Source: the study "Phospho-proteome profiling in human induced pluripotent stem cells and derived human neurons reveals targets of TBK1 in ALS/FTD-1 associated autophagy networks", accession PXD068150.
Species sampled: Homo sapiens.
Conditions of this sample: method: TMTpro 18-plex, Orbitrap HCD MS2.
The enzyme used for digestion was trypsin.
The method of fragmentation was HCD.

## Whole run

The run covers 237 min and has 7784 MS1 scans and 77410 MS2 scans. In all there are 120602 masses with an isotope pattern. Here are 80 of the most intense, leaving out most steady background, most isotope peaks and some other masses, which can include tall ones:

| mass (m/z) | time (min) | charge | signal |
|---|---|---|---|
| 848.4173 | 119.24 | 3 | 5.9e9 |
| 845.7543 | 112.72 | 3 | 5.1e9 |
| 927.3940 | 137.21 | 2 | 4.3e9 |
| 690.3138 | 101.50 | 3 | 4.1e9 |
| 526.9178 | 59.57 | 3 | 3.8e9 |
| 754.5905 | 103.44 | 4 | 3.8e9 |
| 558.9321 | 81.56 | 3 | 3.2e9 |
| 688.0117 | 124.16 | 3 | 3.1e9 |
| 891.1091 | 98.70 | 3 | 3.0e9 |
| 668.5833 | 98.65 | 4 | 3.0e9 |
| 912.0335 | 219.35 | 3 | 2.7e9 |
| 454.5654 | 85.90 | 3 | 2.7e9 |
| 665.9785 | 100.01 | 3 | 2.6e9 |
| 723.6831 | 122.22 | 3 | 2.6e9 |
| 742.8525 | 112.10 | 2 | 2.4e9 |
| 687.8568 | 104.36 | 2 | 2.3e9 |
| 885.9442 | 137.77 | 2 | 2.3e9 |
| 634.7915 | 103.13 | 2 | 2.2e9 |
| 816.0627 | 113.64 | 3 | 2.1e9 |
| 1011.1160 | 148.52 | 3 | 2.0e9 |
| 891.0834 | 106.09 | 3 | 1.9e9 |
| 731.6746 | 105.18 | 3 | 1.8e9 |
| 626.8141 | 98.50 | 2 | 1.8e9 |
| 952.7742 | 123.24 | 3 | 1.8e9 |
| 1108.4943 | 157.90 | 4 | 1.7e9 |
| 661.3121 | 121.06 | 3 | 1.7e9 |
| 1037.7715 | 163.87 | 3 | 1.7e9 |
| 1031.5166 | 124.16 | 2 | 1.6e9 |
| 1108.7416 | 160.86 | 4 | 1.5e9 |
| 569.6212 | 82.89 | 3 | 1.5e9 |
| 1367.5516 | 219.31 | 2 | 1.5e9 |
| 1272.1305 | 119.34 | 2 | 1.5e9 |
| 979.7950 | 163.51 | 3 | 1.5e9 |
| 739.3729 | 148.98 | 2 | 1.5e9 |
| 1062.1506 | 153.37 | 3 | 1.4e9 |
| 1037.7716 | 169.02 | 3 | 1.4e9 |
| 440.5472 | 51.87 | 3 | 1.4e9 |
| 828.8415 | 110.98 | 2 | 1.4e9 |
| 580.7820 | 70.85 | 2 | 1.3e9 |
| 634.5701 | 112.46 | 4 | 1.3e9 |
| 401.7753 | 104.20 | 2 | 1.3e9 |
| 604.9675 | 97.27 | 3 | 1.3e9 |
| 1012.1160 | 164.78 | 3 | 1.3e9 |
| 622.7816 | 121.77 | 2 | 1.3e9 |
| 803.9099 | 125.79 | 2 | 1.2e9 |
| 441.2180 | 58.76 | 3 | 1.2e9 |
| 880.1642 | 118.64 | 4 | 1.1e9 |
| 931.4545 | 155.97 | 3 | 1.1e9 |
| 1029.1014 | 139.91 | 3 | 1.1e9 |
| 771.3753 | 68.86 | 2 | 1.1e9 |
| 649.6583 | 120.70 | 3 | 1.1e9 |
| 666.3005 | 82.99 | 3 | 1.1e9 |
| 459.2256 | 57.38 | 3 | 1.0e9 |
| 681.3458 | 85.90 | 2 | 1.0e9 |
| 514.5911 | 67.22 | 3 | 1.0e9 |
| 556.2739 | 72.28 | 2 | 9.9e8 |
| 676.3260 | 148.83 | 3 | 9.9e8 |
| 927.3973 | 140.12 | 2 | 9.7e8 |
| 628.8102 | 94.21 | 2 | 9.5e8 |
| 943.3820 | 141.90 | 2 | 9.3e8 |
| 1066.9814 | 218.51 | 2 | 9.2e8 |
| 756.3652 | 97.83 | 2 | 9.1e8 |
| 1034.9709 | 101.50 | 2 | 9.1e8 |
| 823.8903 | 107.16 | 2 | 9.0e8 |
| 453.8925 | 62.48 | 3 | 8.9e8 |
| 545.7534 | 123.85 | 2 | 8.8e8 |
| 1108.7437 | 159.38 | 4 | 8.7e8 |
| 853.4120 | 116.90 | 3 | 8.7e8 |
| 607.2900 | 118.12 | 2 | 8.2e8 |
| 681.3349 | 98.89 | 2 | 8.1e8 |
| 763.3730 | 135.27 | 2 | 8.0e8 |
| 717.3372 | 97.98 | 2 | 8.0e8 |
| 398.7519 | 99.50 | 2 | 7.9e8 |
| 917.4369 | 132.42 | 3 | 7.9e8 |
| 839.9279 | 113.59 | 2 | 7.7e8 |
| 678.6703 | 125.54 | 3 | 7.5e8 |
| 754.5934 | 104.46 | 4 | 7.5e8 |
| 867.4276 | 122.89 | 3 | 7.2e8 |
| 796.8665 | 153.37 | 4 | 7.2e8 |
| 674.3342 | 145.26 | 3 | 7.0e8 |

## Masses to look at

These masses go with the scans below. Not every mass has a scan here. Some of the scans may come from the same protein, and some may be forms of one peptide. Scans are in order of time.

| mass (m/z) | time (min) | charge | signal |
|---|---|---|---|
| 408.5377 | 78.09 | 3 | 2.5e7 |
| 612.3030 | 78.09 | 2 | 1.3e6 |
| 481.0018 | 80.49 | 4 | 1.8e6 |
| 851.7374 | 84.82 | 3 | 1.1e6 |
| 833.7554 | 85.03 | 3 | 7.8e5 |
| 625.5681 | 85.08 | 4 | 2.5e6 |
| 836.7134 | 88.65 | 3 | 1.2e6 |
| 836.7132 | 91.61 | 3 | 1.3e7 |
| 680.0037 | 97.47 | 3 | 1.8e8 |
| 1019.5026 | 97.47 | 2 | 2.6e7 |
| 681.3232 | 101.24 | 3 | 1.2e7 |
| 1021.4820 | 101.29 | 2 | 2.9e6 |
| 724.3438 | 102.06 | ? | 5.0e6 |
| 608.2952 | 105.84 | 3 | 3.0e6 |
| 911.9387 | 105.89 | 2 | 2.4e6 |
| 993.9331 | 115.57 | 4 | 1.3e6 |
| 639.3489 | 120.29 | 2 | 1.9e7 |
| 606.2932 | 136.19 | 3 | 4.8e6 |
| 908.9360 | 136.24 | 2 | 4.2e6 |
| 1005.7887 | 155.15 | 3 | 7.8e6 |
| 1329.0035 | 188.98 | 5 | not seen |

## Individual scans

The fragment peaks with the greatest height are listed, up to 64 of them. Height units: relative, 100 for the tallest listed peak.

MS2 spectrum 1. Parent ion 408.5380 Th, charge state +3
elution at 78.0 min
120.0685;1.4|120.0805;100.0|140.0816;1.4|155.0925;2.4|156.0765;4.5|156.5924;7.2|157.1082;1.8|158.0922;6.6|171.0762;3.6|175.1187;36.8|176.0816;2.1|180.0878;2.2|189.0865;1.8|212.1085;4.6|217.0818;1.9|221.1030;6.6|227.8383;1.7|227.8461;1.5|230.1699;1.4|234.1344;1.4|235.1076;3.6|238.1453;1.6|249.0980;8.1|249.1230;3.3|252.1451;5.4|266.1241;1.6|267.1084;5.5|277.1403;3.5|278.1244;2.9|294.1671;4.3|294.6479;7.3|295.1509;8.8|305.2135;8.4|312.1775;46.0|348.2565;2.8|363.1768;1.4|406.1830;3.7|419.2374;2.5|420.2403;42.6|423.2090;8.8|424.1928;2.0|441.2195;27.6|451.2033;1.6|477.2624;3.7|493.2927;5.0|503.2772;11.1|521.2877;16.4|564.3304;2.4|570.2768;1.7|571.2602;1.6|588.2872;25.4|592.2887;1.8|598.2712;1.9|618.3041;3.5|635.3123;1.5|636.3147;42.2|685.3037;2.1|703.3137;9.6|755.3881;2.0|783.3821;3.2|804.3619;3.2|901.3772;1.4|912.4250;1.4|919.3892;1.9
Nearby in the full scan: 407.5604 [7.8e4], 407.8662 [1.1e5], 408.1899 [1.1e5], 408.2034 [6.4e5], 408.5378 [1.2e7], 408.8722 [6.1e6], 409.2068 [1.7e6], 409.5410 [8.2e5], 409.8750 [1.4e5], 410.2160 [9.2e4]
Candidate peptides:
- (tmtpro)-DTDFEHR, 99%
Peaks accounted for: {"immonium F": 120.0805, "y2^2": 156.5924, "y1-H2O": 157.1082, "y1-NH3": 158.0922, "y1": 175.1187, "int. TD-CO": 189.0865, "y3-H2O^2": 212.1085, "int. TD": 217.0818, "y5^3": 235.1076, "int. EH-H2O": 249.0980, "int. EH": 267.1084, "y2-H2O": 294.1671, "y4^2": 294.6479, "y2-NH3": 295.1509, "intact tag": 305.2135, "y2": 312.1775, "b1": 420.2403, "y3-H2O": 423.2090, "y3-NH3": 424.1928, "y3": 441.2195, "a2": 493.2927, "b2-H2O": 503.2772, "b2": 521.2877, "y4-H2O": 570.2768, "y4-NH3": 571.2602, "y4": 588.2872, "b3-H2O": 618.3041, "b3": 636.3147, "y5-H2O": 685.3037, "y5": 703.3137, "a4": 755.3881, "b4": 783.3821, "y6": 804.3619, "b5": 912.4250}

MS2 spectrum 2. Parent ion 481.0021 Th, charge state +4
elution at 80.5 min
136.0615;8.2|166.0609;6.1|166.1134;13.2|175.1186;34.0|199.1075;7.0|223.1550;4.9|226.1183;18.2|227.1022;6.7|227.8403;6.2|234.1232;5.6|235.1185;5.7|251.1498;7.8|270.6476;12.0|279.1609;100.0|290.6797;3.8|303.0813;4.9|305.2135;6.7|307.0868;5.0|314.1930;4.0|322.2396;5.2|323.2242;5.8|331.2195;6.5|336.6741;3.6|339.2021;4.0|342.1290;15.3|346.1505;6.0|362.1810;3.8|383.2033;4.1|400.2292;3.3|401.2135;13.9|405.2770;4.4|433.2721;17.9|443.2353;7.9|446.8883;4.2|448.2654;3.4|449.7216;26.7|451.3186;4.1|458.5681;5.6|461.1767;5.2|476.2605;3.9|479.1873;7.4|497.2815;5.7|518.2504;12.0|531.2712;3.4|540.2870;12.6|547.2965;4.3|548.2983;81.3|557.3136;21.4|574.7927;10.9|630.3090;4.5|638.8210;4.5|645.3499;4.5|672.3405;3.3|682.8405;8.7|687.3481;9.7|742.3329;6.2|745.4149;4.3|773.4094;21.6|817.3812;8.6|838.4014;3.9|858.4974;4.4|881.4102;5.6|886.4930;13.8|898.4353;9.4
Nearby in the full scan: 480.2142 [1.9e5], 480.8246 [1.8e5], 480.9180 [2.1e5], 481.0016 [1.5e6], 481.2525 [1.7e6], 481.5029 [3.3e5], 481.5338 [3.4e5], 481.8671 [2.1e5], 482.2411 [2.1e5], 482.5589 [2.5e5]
Candidate peptides:
- (tmtpro)-QDPQLHPEDPERR, 99%
Peaks accounted for: {"y2^2": 166.1134, "y1": 175.1186, "int. PE-CO": 199.1075, "int. LH-CO": 223.1550, "int. PQ": 226.1183, "int. PE": 227.1022, "int. HP": 235.1185, "int. LH": 251.1498, "y4-NH3^2": 270.6476, "y4^2": 279.1609, "intact tag": 305.2135, "y2-NH3": 314.1930, "y2": 331.2195, "y5^2": 336.6741, "int. PQL": 339.2021, "int. PED": 342.1290, "int. PER": 383.2033, "a1": 405.2770, "b1": 433.2721, "y3-NH3": 443.2353, "y7^2": 449.7216, "y11^3": 458.5681, "int. PQLH": 476.2605, "int. HPED": 479.1873, "y8^2": 518.2504, "b2-NH3": 531.2712, "y4-NH3": 540.2870, "b2": 548.2983, "y4": 557.3136, "y9^2": 574.7927, "y10-NH3^2": 630.3090, "y10^2": 638.8210, "b3": 645.3499, "y5": 672.3405, "b9^2": 682.8405, "y11^2": 687.3481, "a4": 745.4149, "b4": 773.4094, "a5": 858.4974, "y7-NH3": 881.4102, "b5": 886.4930, "y7": 898.4353}

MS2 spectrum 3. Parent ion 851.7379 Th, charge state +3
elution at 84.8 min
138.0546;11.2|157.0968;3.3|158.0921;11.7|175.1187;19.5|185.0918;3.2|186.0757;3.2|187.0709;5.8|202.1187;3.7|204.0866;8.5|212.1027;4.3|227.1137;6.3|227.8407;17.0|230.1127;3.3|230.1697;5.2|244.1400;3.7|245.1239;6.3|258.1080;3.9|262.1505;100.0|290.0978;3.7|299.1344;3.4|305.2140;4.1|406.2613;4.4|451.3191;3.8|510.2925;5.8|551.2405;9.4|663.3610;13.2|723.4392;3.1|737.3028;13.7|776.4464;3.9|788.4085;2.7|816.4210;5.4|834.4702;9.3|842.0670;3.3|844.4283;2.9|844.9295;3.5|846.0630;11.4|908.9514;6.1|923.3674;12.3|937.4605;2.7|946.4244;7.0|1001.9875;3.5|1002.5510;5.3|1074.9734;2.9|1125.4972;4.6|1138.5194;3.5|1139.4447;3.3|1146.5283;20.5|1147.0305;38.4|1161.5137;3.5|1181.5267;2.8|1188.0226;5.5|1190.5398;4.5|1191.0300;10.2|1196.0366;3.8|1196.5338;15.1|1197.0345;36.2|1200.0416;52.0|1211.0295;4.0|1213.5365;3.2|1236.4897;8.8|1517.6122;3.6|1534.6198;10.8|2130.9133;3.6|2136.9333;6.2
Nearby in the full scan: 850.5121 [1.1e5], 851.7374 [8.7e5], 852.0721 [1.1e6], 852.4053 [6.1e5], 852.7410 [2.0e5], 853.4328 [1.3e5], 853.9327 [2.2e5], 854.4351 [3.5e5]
Candidate peptides:
- (tmtpro)-TQEISRPNSPSEGEGESSDSR, 99%
Peaks accounted for: {"int. SP-CO": 157.0968, "y1-NH3": 158.0921, "y1": 175.1187, "int. SP": 185.0918, "int. EG": 187.0709, "int. PN": 212.1027, "int. QE-CO": 230.1127, "y2-H2O": 244.1400, "y2-NH3": 245.1239, "int. QE": 258.1080, "y2": 262.1505, "int. SSD": 290.0978, "int. PNS": 299.1344, "intact tag": 305.2140, "b1": 406.2613, "b6^2": 510.2925, "y5": 551.2405, "b3": 663.3610, "y7": 737.3028, "b4": 776.4464, "b13^2": 844.4283, "b13^2 13C": 844.9295, "p-NH3^3": 846.0630, "b14^2": 908.9514, "y9": 923.3674, "b15^2": 937.4605, "b16^2": 1001.9875, "b6-NH3": 1002.5510, "y11": 1139.4447, "b19^2": 1146.5283, "b19^2 13C": 1147.0305, "b20-NH3^2": 1181.5267, "y12": 1236.4897, "y15": 1534.6198, "y20-NH3": 2130.9133}

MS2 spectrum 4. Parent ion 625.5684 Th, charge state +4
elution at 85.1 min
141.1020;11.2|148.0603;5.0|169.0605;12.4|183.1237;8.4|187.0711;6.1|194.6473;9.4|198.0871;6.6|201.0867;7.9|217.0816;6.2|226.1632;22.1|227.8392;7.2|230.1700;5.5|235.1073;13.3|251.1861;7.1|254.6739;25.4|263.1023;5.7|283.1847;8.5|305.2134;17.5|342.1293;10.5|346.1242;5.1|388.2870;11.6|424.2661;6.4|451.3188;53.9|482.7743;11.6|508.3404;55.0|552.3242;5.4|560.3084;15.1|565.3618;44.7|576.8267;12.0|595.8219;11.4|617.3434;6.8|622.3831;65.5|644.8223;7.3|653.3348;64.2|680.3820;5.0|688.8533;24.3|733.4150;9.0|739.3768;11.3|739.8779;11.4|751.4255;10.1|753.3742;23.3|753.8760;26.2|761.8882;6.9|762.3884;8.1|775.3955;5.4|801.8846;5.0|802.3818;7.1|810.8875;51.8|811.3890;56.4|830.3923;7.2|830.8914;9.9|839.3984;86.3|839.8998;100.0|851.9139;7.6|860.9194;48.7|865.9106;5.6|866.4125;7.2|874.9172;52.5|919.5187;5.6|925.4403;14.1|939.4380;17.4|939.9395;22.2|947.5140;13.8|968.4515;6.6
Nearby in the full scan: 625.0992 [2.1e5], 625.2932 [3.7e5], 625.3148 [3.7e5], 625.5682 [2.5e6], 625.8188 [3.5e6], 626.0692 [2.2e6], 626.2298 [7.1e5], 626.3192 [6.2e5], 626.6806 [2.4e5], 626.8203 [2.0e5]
Candidate peptides:
- (tmtpro)-LFGELY(ph)K(tmtpro)T(ph)FT(ph)K(tmtpro), 85%
- something unlisted, 15%
Peaks accounted for: {"y1^2": 226.1632, "intact tag": 305.2134, "y1": 451.3188, "b2": 565.3618, "b3": 622.3831, "b4-H2O": 733.4150, "b4": 751.4255, "b8-H2O^2": 851.9139, "b8^2": 860.9194, "y7-H2O^2": 865.9106, "y7-NH3^2": 866.4125, "y7^2": 874.9172, "y8^2": 939.4380, "y8^2 13C": 939.9395}

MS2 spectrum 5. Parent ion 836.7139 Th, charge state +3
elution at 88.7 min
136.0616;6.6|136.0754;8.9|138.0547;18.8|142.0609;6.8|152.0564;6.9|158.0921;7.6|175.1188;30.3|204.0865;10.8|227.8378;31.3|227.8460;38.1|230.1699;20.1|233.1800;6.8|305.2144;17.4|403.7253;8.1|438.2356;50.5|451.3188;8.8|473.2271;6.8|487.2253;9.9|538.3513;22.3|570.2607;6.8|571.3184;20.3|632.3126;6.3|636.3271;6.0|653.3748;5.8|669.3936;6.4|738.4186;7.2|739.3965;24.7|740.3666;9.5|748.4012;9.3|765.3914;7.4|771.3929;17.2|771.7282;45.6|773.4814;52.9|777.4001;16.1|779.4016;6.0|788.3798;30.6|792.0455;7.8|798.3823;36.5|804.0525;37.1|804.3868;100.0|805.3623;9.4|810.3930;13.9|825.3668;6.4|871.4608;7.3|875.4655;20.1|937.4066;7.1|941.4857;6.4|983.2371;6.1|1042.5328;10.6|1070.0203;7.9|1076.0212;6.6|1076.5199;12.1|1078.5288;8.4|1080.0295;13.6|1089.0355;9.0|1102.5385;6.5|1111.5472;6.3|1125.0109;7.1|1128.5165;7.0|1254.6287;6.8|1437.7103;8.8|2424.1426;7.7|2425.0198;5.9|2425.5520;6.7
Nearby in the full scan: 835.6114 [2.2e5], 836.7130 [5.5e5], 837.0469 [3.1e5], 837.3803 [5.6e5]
Candidate peptides:
- (tmtpro)-SSGRNS(ph)PS(ph)AASTSSNDSK(tmtpro), 80%
- (tmtpro)-SSGRNS(ph)PSAAS(ph)TSSNDSK(tmtpro), 5%
- something unlisted, 15%
The fragments leave the site open.
Peaks accounted for, assuming the first: {"intact tag": 305.2144, "b5^2": 403.7253, "b6-H3PO4^2": 438.2356, "y1": 451.3188, "b6^2": 487.2253, "y2": 538.3513, "b8-H3PO4^2": 570.2607, "y10^2": 636.3271, "y3": 653.3748, "p-H3PO4^3": 804.0525, "p-H3PO4^3 13C": 804.3868, "b6-H3PO4": 875.4655, "y6": 941.4857, "y7": 1042.5328, "y8-H2O": 1111.5472, "y12-H3PO4": 1437.7103}

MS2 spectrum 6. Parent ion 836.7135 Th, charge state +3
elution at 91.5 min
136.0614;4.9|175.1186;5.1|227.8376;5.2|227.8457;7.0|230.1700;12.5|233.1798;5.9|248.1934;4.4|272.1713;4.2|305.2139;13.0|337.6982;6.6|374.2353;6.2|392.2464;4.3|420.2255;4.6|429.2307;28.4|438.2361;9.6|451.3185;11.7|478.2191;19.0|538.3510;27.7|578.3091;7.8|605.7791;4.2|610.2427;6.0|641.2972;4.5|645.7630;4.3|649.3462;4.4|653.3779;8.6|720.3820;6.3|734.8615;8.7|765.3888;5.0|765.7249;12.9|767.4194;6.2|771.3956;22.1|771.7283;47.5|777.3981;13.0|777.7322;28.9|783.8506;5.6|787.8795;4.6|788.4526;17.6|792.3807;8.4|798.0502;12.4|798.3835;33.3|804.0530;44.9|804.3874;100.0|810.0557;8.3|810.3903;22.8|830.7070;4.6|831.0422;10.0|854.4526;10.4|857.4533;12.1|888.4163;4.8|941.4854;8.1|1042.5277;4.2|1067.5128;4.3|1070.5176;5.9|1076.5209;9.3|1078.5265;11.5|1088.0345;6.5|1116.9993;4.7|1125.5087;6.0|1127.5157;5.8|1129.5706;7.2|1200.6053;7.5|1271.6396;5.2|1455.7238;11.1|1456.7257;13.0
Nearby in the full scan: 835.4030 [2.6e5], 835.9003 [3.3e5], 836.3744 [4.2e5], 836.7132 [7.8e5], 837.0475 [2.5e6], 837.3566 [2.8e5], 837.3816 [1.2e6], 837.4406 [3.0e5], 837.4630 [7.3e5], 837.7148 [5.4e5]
Candidate peptides:
- (tmtpro)-SS(ph)GRNS(ph)PSAASTSSNDSK(tmtpro), 70%
- (tmtpro)-S(ph)SGRNS(ph)PSAASTSSNDSK(tmtpro), 30%
The fragments leave the site open.
Peaks accounted for, assuming the first: {"intact tag": 305.2139, "b4-H3PO4^2": 337.6982, "b1": 392.2464, "y1": 451.3185, "b6-H3PO4^2": 478.2191, "y2": 538.3510, "b9-H3PO4^2": 605.7791, "b8-H2O^2": 610.2427, "b10-H3PO4^2": 641.2972, "b9-H2O^2": 645.7630, "y3": 653.3779, "y4": 767.4194, "p-H3PO4^3": 804.0530, "p-H3PO4^3 13C": 804.3874, "p-H2O^3": 830.7070, "p-NH3^3": 831.0422, "y5": 854.4526, "y6": 941.4854, "y7": 1042.5277, "y8": 1129.5706, "y9": 1200.6053, "y10": 1271.6396, "y12": 1455.7238, "y12 13C": 1456.7257}

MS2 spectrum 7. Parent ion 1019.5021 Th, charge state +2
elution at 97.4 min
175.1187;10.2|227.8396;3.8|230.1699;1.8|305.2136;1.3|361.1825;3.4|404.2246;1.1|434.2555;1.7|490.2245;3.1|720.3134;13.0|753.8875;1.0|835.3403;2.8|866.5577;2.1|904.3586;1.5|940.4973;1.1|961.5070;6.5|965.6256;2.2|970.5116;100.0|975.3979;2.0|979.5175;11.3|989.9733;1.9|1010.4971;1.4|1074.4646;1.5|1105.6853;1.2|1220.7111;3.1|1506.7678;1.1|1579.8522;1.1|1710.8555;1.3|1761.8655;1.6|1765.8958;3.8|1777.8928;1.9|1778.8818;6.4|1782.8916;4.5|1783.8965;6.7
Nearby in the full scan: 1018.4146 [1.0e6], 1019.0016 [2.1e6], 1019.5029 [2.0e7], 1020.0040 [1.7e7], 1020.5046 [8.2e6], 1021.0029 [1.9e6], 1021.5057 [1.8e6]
Candidate peptides:
- (tmtpro)-EK(tmtpro)VAS(ph)DTEEADR, 99%
Peaks accounted for: {"y1": 175.1187, "intact tag": 305.2136, "y3": 361.1825, "b1": 434.2555, "y4": 490.2245, "y6": 720.3134, "y11-H3PO4^2": 753.8875, "y7": 835.3403, "b2": 866.5577, "y8-H3PO4": 904.3586, "b3": 965.6256, "p-H3PO4^2": 970.5116, "y9-H3PO4": 975.3979, "p-H2O^2": 1010.4971, "y10-H3PO4": 1074.4646, "b5-H3PO4": 1105.6853, "b6-H3PO4": 1220.7111, "y11-H3PO4": 1506.7678, "b9-H3PO4": 1579.8522, "b11-H3PO4": 1765.8958}

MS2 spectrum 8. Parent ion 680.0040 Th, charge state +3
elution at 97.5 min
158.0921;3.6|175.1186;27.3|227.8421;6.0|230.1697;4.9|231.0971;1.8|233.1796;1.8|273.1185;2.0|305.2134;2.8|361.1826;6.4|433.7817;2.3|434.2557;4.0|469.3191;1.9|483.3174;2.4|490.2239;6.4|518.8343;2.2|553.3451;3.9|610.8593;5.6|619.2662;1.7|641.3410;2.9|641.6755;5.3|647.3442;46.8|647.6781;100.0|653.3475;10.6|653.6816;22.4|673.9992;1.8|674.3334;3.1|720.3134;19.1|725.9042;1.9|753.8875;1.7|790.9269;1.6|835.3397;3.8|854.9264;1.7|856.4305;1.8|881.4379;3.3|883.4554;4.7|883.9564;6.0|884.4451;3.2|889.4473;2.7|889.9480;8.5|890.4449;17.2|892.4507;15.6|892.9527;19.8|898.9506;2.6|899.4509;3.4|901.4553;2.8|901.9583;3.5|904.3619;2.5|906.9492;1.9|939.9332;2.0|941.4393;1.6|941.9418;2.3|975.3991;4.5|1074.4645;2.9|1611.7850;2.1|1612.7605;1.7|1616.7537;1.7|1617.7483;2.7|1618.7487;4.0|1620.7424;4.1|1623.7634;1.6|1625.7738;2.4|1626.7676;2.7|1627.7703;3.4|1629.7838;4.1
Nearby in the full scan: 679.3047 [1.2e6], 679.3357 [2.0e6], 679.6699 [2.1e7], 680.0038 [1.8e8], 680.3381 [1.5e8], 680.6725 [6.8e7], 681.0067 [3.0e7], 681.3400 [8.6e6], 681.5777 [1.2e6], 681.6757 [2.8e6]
Same neutral mass as scan 7, in a different charge state and at about the same time. Shared peaks include scan 7's b1, y1, y3, y4, y6 and y7.
Candidate peptides:
- (tmtpro)-EK(tmtpro)VAS(ph)DTEEADR, 99%
Peaks accounted for: {"y1-NH3": 158.0921, "y1": 175.1186, "y2-NH3": 273.1185, "intact tag": 305.2134, "y3": 361.1826, "b2^2": 433.7817, "b1": 434.2557, "b3^2": 483.3174, "y4": 490.2239, "b4^2": 518.8343, "b5-H3PO4^2": 553.3451, "b6-H3PO4^2": 610.8593, "y5": 619.2662, "p-H3PO4^3": 647.3442, "p-H3PO4^3 13C": 647.6781, "p-H2O^3": 673.9992, "p-NH3^3": 674.3334, "y6": 720.3134, "b8-H3PO4^2": 725.9042, "y11-H3PO4^2": 753.8875, "y7": 835.3397, "b11-H3PO4^2": 883.4554, "b11-H3PO4^2 13C": 883.9564, "y8-H3PO4": 904.3619, "y9-H3PO4": 975.3991, "y10-H3PO4": 1074.4645}

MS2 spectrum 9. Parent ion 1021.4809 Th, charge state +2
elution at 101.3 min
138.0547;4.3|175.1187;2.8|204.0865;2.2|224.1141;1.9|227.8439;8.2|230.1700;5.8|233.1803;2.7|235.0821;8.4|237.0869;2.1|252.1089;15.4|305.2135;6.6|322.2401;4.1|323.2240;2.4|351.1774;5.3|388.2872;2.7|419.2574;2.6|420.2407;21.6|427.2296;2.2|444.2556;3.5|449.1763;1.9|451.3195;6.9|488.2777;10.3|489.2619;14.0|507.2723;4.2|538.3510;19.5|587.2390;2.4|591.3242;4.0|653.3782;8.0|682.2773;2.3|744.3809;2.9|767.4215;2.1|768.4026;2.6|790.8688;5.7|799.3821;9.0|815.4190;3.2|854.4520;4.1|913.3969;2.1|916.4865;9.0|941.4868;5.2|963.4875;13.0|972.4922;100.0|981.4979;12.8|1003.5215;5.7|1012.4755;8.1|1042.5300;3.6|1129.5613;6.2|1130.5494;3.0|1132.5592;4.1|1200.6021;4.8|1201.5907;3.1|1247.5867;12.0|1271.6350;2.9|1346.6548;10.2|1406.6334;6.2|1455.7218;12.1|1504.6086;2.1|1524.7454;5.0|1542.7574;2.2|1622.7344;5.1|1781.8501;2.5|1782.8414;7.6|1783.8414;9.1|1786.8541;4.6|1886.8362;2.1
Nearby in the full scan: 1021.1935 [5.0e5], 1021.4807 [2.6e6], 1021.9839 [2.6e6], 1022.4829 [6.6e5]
Candidate peptides:
- (tmtpro)-N(deam)S(ph)PSAASTSSNDSK(tmtpro), 90%
Peaks accounted for: {"intact tag": 305.2135, "b1": 420.2407, "y1": 451.3195, "b2-H3PO4": 489.2619, "y2": 538.3510, "b2": 587.2390, "y3": 653.3782, "b5-H3PO4": 744.3809, "y4": 767.4215, "b6-H3PO4": 815.4190, "y5": 854.4520, "b6": 913.3969, "y6": 941.4868, "p-H3PO4^2": 972.4922, "p-H2O^2": 1012.4755, "y7": 1042.5300, "y8": 1129.5613, "y9": 1200.6021, "y10": 1271.6350, "b12-H3PO4": 1406.6334, "y12": 1455.7218, "b12": 1504.6086, "y13-H3PO4": 1524.7454, "y13": 1622.7344}

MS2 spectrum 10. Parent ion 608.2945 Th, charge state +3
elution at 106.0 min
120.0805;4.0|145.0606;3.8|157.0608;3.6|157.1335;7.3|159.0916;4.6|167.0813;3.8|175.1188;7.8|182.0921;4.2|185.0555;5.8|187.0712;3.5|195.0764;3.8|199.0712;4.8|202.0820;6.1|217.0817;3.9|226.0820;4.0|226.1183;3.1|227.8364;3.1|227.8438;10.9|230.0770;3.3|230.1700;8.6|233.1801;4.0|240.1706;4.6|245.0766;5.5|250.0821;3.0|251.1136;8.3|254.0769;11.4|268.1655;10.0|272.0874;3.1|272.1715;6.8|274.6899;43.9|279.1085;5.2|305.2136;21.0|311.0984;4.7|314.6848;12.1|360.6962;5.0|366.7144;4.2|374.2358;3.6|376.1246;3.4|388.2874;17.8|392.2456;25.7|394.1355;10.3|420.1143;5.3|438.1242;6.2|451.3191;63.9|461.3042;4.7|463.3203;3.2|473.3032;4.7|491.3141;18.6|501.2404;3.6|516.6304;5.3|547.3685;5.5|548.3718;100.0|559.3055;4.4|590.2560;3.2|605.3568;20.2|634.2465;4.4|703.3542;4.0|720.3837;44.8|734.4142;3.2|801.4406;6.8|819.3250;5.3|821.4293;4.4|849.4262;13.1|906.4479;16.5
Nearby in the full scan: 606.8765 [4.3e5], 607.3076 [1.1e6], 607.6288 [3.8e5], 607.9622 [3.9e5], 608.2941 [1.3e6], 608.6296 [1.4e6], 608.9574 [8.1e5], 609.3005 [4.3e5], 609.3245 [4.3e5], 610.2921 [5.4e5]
Candidate peptides:
- (tmtpro)-SVNDEGSS(ph)DPK(tmtpro), 80%
- (tmtpro)-SVNDEGS(ph)SDPK(tmtpro), 15%
The fragments leave the site open.
Peaks accounted for, assuming the first: {"int. GS": 145.0606, "int. EG": 187.0712, "int. ND-CO": 202.0820, "int. DE-CO": 217.0817, "int. ND": 230.0770, "int. DE": 245.0766, "y2^2": 274.6899, "intact tag": 305.2136, "y4-H3PO4^2": 366.7144, "b1": 392.2456, "y1": 451.3191, "a2": 463.3203, "b2-H2O": 473.3032, "b2": 491.3141, "y2": 548.3718, "b3": 605.3568, "b4-NH3": 703.3542, "b4": 720.3837, "a5": 821.4293, "b5": 849.4262, "b6": 906.4479}

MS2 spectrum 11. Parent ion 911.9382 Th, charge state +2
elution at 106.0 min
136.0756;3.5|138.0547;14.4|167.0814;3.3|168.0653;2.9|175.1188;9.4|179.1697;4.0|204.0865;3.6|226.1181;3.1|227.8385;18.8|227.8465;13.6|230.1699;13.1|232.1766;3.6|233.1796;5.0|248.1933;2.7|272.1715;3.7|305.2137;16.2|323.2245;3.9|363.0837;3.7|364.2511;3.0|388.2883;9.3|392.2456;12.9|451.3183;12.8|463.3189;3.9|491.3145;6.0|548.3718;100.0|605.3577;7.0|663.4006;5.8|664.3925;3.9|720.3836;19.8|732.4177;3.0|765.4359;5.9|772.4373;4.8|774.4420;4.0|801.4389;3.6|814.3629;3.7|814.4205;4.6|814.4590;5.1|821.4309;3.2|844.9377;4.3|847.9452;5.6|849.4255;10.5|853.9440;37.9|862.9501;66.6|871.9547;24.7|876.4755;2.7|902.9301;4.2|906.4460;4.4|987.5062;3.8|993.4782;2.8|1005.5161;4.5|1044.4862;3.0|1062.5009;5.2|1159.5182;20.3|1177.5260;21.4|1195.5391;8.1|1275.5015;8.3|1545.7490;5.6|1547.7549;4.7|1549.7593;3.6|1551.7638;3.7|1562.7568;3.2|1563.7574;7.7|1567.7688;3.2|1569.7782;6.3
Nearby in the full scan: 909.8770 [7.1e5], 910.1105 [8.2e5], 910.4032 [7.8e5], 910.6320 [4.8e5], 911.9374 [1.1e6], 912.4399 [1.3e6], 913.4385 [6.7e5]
Candidate peptides:
- (tmtpro)-SVNDEGSS(ph)DPK(tmtpro), 98%
Peaks accounted for: {"intact tag": 305.2137, "a1": 364.2511, "b1": 392.2456, "y1": 451.3183, "a2": 463.3189, "b2": 491.3145, "y2": 548.3718, "b3": 605.3577, "y3": 663.4006, "b4": 720.3836, "y4-H3PO4": 732.4177, "a5": 821.4309, "b5": 849.4255, "p-H3PO4^2": 862.9501, "y6-H3PO4": 876.4755, "p-H2O^2": 902.9301, "b6": 906.4460, "b7": 993.4782, "y7-H3PO4": 1005.5161, "b8-H3PO4": 1062.5009, "b9-H3PO4": 1177.5260, "b9": 1275.5015}

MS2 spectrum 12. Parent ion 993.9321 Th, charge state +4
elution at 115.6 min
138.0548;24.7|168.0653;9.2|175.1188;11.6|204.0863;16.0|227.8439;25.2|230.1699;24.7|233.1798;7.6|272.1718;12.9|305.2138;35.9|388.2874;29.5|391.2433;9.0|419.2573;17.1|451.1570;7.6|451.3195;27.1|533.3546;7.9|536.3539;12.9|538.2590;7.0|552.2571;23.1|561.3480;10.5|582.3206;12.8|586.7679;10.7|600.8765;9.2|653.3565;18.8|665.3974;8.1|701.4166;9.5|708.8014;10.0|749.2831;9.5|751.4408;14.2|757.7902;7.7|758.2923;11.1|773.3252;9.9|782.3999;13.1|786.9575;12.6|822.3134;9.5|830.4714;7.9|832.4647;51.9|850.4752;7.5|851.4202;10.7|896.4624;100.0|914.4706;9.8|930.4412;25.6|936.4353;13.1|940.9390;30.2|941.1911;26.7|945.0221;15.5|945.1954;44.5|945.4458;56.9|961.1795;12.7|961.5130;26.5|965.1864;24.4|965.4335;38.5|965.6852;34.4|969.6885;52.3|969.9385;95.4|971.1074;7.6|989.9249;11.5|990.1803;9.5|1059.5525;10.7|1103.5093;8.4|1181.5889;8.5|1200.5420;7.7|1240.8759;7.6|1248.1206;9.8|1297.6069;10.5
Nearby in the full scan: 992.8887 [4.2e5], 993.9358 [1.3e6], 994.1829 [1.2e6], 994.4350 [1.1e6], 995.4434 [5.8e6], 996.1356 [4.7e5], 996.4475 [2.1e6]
Candidate peptides:
- (tmtpro)-NYAES(ph)DHS(ph)EDEDNDNNSATAEESTK(tmtpro)K(tmtpro), 98%
Peaks accounted for: {"intact tag": 305.2138, "b1": 419.2573, "y1": 451.3195, "y4^2": 536.3539, "b7-H3PO4^2": 552.2571, "b2": 582.3206, "y5^2": 600.8765, "b3": 653.3565, "y6^2": 665.3974, "y8^2": 751.4408, "b10-H3PO4^2": 757.7902, "b10-H3PO4^2 13C": 758.2923, "b4": 782.3999, "y9^2": 786.9575, "b11-H3PO4^2": 822.3134, "y10^2": 830.4714, "b5-H3PO4": 851.4202, "b7-H3PO4": 1103.5093}

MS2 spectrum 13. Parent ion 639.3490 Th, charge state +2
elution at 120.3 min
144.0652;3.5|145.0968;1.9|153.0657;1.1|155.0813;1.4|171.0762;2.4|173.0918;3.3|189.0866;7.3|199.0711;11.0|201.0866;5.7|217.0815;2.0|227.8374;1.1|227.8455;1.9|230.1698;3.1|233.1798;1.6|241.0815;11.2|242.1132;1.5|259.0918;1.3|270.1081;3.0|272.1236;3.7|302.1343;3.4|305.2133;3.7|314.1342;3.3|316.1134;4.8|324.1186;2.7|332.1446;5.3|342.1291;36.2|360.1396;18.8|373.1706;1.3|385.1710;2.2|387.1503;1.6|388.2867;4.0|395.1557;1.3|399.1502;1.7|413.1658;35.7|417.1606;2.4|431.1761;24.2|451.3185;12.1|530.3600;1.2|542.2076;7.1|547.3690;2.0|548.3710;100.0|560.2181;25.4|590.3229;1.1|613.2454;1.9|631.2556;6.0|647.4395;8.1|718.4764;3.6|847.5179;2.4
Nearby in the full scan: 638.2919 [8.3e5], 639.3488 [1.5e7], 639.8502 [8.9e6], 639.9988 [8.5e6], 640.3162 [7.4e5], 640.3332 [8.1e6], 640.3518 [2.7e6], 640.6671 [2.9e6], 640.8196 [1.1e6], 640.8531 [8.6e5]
Candidate peptides:
- (ac)-TDTAEAVPK(tmtpro), 99%
Peaks accounted for: {"b1": 144.0652, "int. TA-CO": 145.0968, "int. TA-H2O": 155.0813, "int. TA": 173.0918, "int. DT-CO": 189.0866, "int. DT-H2O": 199.0711, "int. AE": 201.0866, "int. DT": 217.0815, "b2-H2O": 241.0815, "b2": 259.0918, "int. AEA": 272.1236, "int. TAE": 302.1343, "intact tag": 305.2133, "a3": 332.1446, "b3-H2O": 342.1291, "b3": 360.1396, "int. TAEA": 373.1706, "b4-H2O": 413.1658, "int. DTAE": 417.1606, "b4": 431.1761, "y1": 451.3185, "y2-H2O": 530.3600, "b5-H2O": 542.2076, "y2": 548.3710, "b5": 560.2181, "b6-H2O": 613.2454, "b6": 631.2556, "y3": 647.4395, "y4": 718.4764, "y5": 847.5179}

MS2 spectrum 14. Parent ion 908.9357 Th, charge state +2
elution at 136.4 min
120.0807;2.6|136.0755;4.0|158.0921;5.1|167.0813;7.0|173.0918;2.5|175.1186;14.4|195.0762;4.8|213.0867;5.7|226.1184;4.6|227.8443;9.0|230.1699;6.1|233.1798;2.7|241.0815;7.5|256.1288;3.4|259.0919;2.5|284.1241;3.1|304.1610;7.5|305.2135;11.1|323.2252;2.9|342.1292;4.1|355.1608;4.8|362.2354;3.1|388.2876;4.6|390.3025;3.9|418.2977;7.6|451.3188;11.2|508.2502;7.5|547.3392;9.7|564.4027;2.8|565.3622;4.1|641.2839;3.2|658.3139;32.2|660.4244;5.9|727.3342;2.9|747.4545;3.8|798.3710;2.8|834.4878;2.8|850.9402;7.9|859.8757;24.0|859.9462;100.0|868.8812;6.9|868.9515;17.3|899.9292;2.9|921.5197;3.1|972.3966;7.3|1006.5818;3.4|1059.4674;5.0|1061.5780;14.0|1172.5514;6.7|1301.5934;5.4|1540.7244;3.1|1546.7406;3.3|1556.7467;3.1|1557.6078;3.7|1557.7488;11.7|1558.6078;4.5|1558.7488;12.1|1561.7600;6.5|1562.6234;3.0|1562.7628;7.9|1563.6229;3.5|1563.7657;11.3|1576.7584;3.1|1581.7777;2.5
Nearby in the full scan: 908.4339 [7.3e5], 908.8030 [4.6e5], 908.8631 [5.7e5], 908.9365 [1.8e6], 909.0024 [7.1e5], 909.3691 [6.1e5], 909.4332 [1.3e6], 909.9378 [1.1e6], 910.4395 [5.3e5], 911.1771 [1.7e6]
Candidate peptides:
- (tmtpro)-LELSSSAS(ph)PQEER, 99%
Peaks accounted for: {"y1-NH3": 158.0921, "y1": 175.1186, "int. PQ": 226.1184, "int. EE-H2O": 241.0815, "int. EE": 259.0919, "y2": 304.1610, "intact tag": 305.2135, "int. PQE": 355.1608, "a1": 390.3025, "b1": 418.2977, "b2": 547.3392, "y5-NH3": 641.2839, "y5": 658.3139, "b3": 660.4244, "y6-H3PO4": 727.3342, "b4": 747.4545, "y7-H3PO4": 798.3710, "b5": 834.4878, "p-H3PO4^2": 859.9462, "p-H2O^2": 899.9292, "b6": 921.5197, "y10-H3PO4": 1059.4674, "b8-H3PO4": 1061.5780, "y11-H3PO4": 1172.5514, "y12-H3PO4": 1301.5934}

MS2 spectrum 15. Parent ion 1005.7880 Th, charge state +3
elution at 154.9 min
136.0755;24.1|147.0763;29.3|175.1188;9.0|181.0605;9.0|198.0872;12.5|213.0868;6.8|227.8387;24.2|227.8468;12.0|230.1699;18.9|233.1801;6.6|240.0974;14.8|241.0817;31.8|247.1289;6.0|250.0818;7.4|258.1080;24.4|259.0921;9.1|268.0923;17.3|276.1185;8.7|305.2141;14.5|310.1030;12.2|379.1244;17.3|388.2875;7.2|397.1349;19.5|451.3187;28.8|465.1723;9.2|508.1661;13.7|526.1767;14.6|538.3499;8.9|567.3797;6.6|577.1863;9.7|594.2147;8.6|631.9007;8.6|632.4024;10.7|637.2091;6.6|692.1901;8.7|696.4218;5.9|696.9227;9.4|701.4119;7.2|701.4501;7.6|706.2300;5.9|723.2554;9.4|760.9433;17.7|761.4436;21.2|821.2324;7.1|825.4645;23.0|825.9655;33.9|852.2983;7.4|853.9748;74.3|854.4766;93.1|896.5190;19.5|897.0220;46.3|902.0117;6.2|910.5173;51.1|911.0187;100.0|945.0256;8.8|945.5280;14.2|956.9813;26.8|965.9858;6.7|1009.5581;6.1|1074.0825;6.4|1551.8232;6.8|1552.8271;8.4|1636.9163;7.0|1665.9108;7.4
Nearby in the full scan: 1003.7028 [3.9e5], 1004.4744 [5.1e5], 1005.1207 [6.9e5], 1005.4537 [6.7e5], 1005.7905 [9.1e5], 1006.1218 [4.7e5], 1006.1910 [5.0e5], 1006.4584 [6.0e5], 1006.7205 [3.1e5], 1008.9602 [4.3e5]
Candidate peptides: no peptide assigned

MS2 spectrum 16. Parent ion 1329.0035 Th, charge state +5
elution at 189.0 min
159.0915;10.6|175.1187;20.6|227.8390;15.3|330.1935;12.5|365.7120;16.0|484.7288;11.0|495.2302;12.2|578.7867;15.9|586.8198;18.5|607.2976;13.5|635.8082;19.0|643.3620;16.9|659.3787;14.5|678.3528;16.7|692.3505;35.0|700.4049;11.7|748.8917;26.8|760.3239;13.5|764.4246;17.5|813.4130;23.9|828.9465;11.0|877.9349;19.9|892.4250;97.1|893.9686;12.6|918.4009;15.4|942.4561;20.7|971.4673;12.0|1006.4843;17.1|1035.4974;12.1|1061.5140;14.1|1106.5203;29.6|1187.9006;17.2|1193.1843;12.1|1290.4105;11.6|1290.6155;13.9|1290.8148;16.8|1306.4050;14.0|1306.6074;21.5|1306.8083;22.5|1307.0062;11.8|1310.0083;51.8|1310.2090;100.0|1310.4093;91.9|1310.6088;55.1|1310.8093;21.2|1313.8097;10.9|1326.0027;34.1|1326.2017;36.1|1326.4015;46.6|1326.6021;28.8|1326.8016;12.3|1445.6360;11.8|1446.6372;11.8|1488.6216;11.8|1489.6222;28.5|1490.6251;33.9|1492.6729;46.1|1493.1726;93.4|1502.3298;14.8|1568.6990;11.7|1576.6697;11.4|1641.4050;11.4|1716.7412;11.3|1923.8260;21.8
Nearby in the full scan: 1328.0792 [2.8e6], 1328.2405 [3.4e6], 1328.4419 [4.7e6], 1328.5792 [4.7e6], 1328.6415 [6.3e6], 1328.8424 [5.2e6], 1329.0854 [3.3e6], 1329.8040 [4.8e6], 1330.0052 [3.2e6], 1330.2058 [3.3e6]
Candidate peptides: not identified

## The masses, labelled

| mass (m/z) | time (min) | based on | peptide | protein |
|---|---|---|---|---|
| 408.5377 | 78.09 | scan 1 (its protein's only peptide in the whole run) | (tmtpro)-DTDFEHR | PFKL (rests on one peptide) |
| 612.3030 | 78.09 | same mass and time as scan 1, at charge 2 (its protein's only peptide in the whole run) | (tmtpro)-DTDFEHR | PFKL (rests on one peptide) |
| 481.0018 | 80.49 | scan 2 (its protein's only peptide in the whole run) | (tmtpro)-QDPQLHPEDPERR | MRPL28 (rests on one peptide) |
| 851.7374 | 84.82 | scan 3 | (tmtpro)-TQEISRPNSPSEGEGESSDSR | RERE |
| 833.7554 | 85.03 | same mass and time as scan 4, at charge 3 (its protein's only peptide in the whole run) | (tmtpro)-LFGELY(ph)K(tmtpro)T(ph)FT(ph)K(tmtpro) | CAPN6 (rests on one peptide) |
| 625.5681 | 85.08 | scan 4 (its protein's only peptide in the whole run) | (tmtpro)-LFGELY(ph)K(tmtpro)T(ph)FT(ph)K(tmtpro) | CAPN6 (rests on one peptide) |
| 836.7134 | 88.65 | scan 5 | (tmtpro)-SSGRNS(ph)PS(ph)AASTSSNDSK(tmtpro) (site uncertain) | RERE |
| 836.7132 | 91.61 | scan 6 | (tmtpro)-SS(ph)GRNS(ph)PSAASTSSNDSK(tmtpro) (site uncertain) | RERE |
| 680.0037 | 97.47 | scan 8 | (tmtpro)-EK(tmtpro)VAS(ph)DTEEADR | RERE |
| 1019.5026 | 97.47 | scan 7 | (tmtpro)-EK(tmtpro)VAS(ph)DTEEADR | RERE |
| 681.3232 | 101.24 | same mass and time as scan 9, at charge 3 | (tmtpro)-N(deam)S(ph)PSAASTSSNDSK(tmtpro) | RERE |
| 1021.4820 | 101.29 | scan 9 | (tmtpro)-N(deam)S(ph)PSAASTSSNDSK(tmtpro) | RERE |
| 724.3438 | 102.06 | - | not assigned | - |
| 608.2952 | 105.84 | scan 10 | (tmtpro)-SVNDEGSS(ph)DPK(tmtpro) (site uncertain) | RERE |
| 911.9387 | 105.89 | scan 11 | (tmtpro)-SVNDEGSS(ph)DPK(tmtpro) | RERE |
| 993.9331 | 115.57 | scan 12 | (tmtpro)-NYAES(ph)DHS(ph)EDEDNDNNSATAEESTK(tmtpro)K(tmtpro) | RERE |
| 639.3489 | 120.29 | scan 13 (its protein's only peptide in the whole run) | (ac)-TDTAEAVPK(tmtpro) | RAMAC (rests on one peptide) |
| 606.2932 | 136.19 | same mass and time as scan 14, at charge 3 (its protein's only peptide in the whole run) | (tmtpro)-LELSSSAS(ph)PQEER | AMBRA1 (rests on one peptide) |
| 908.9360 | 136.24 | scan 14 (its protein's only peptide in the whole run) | (tmtpro)-LELSSSAS(ph)PQEER | AMBRA1 (rests on one peptide) |
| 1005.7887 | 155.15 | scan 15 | not assigned | - |
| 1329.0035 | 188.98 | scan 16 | not assigned | - |

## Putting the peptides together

- Scans 3, 5, 6, 7, 8, 9, 10, 11 and 12: 6 peptides of Arginine-glutamic acid dipeptide repeats protein (RERE, Q9P2R6). These scans cover residues 49-74, 608-625, 652-663 and 671-702 of its 1566 residues.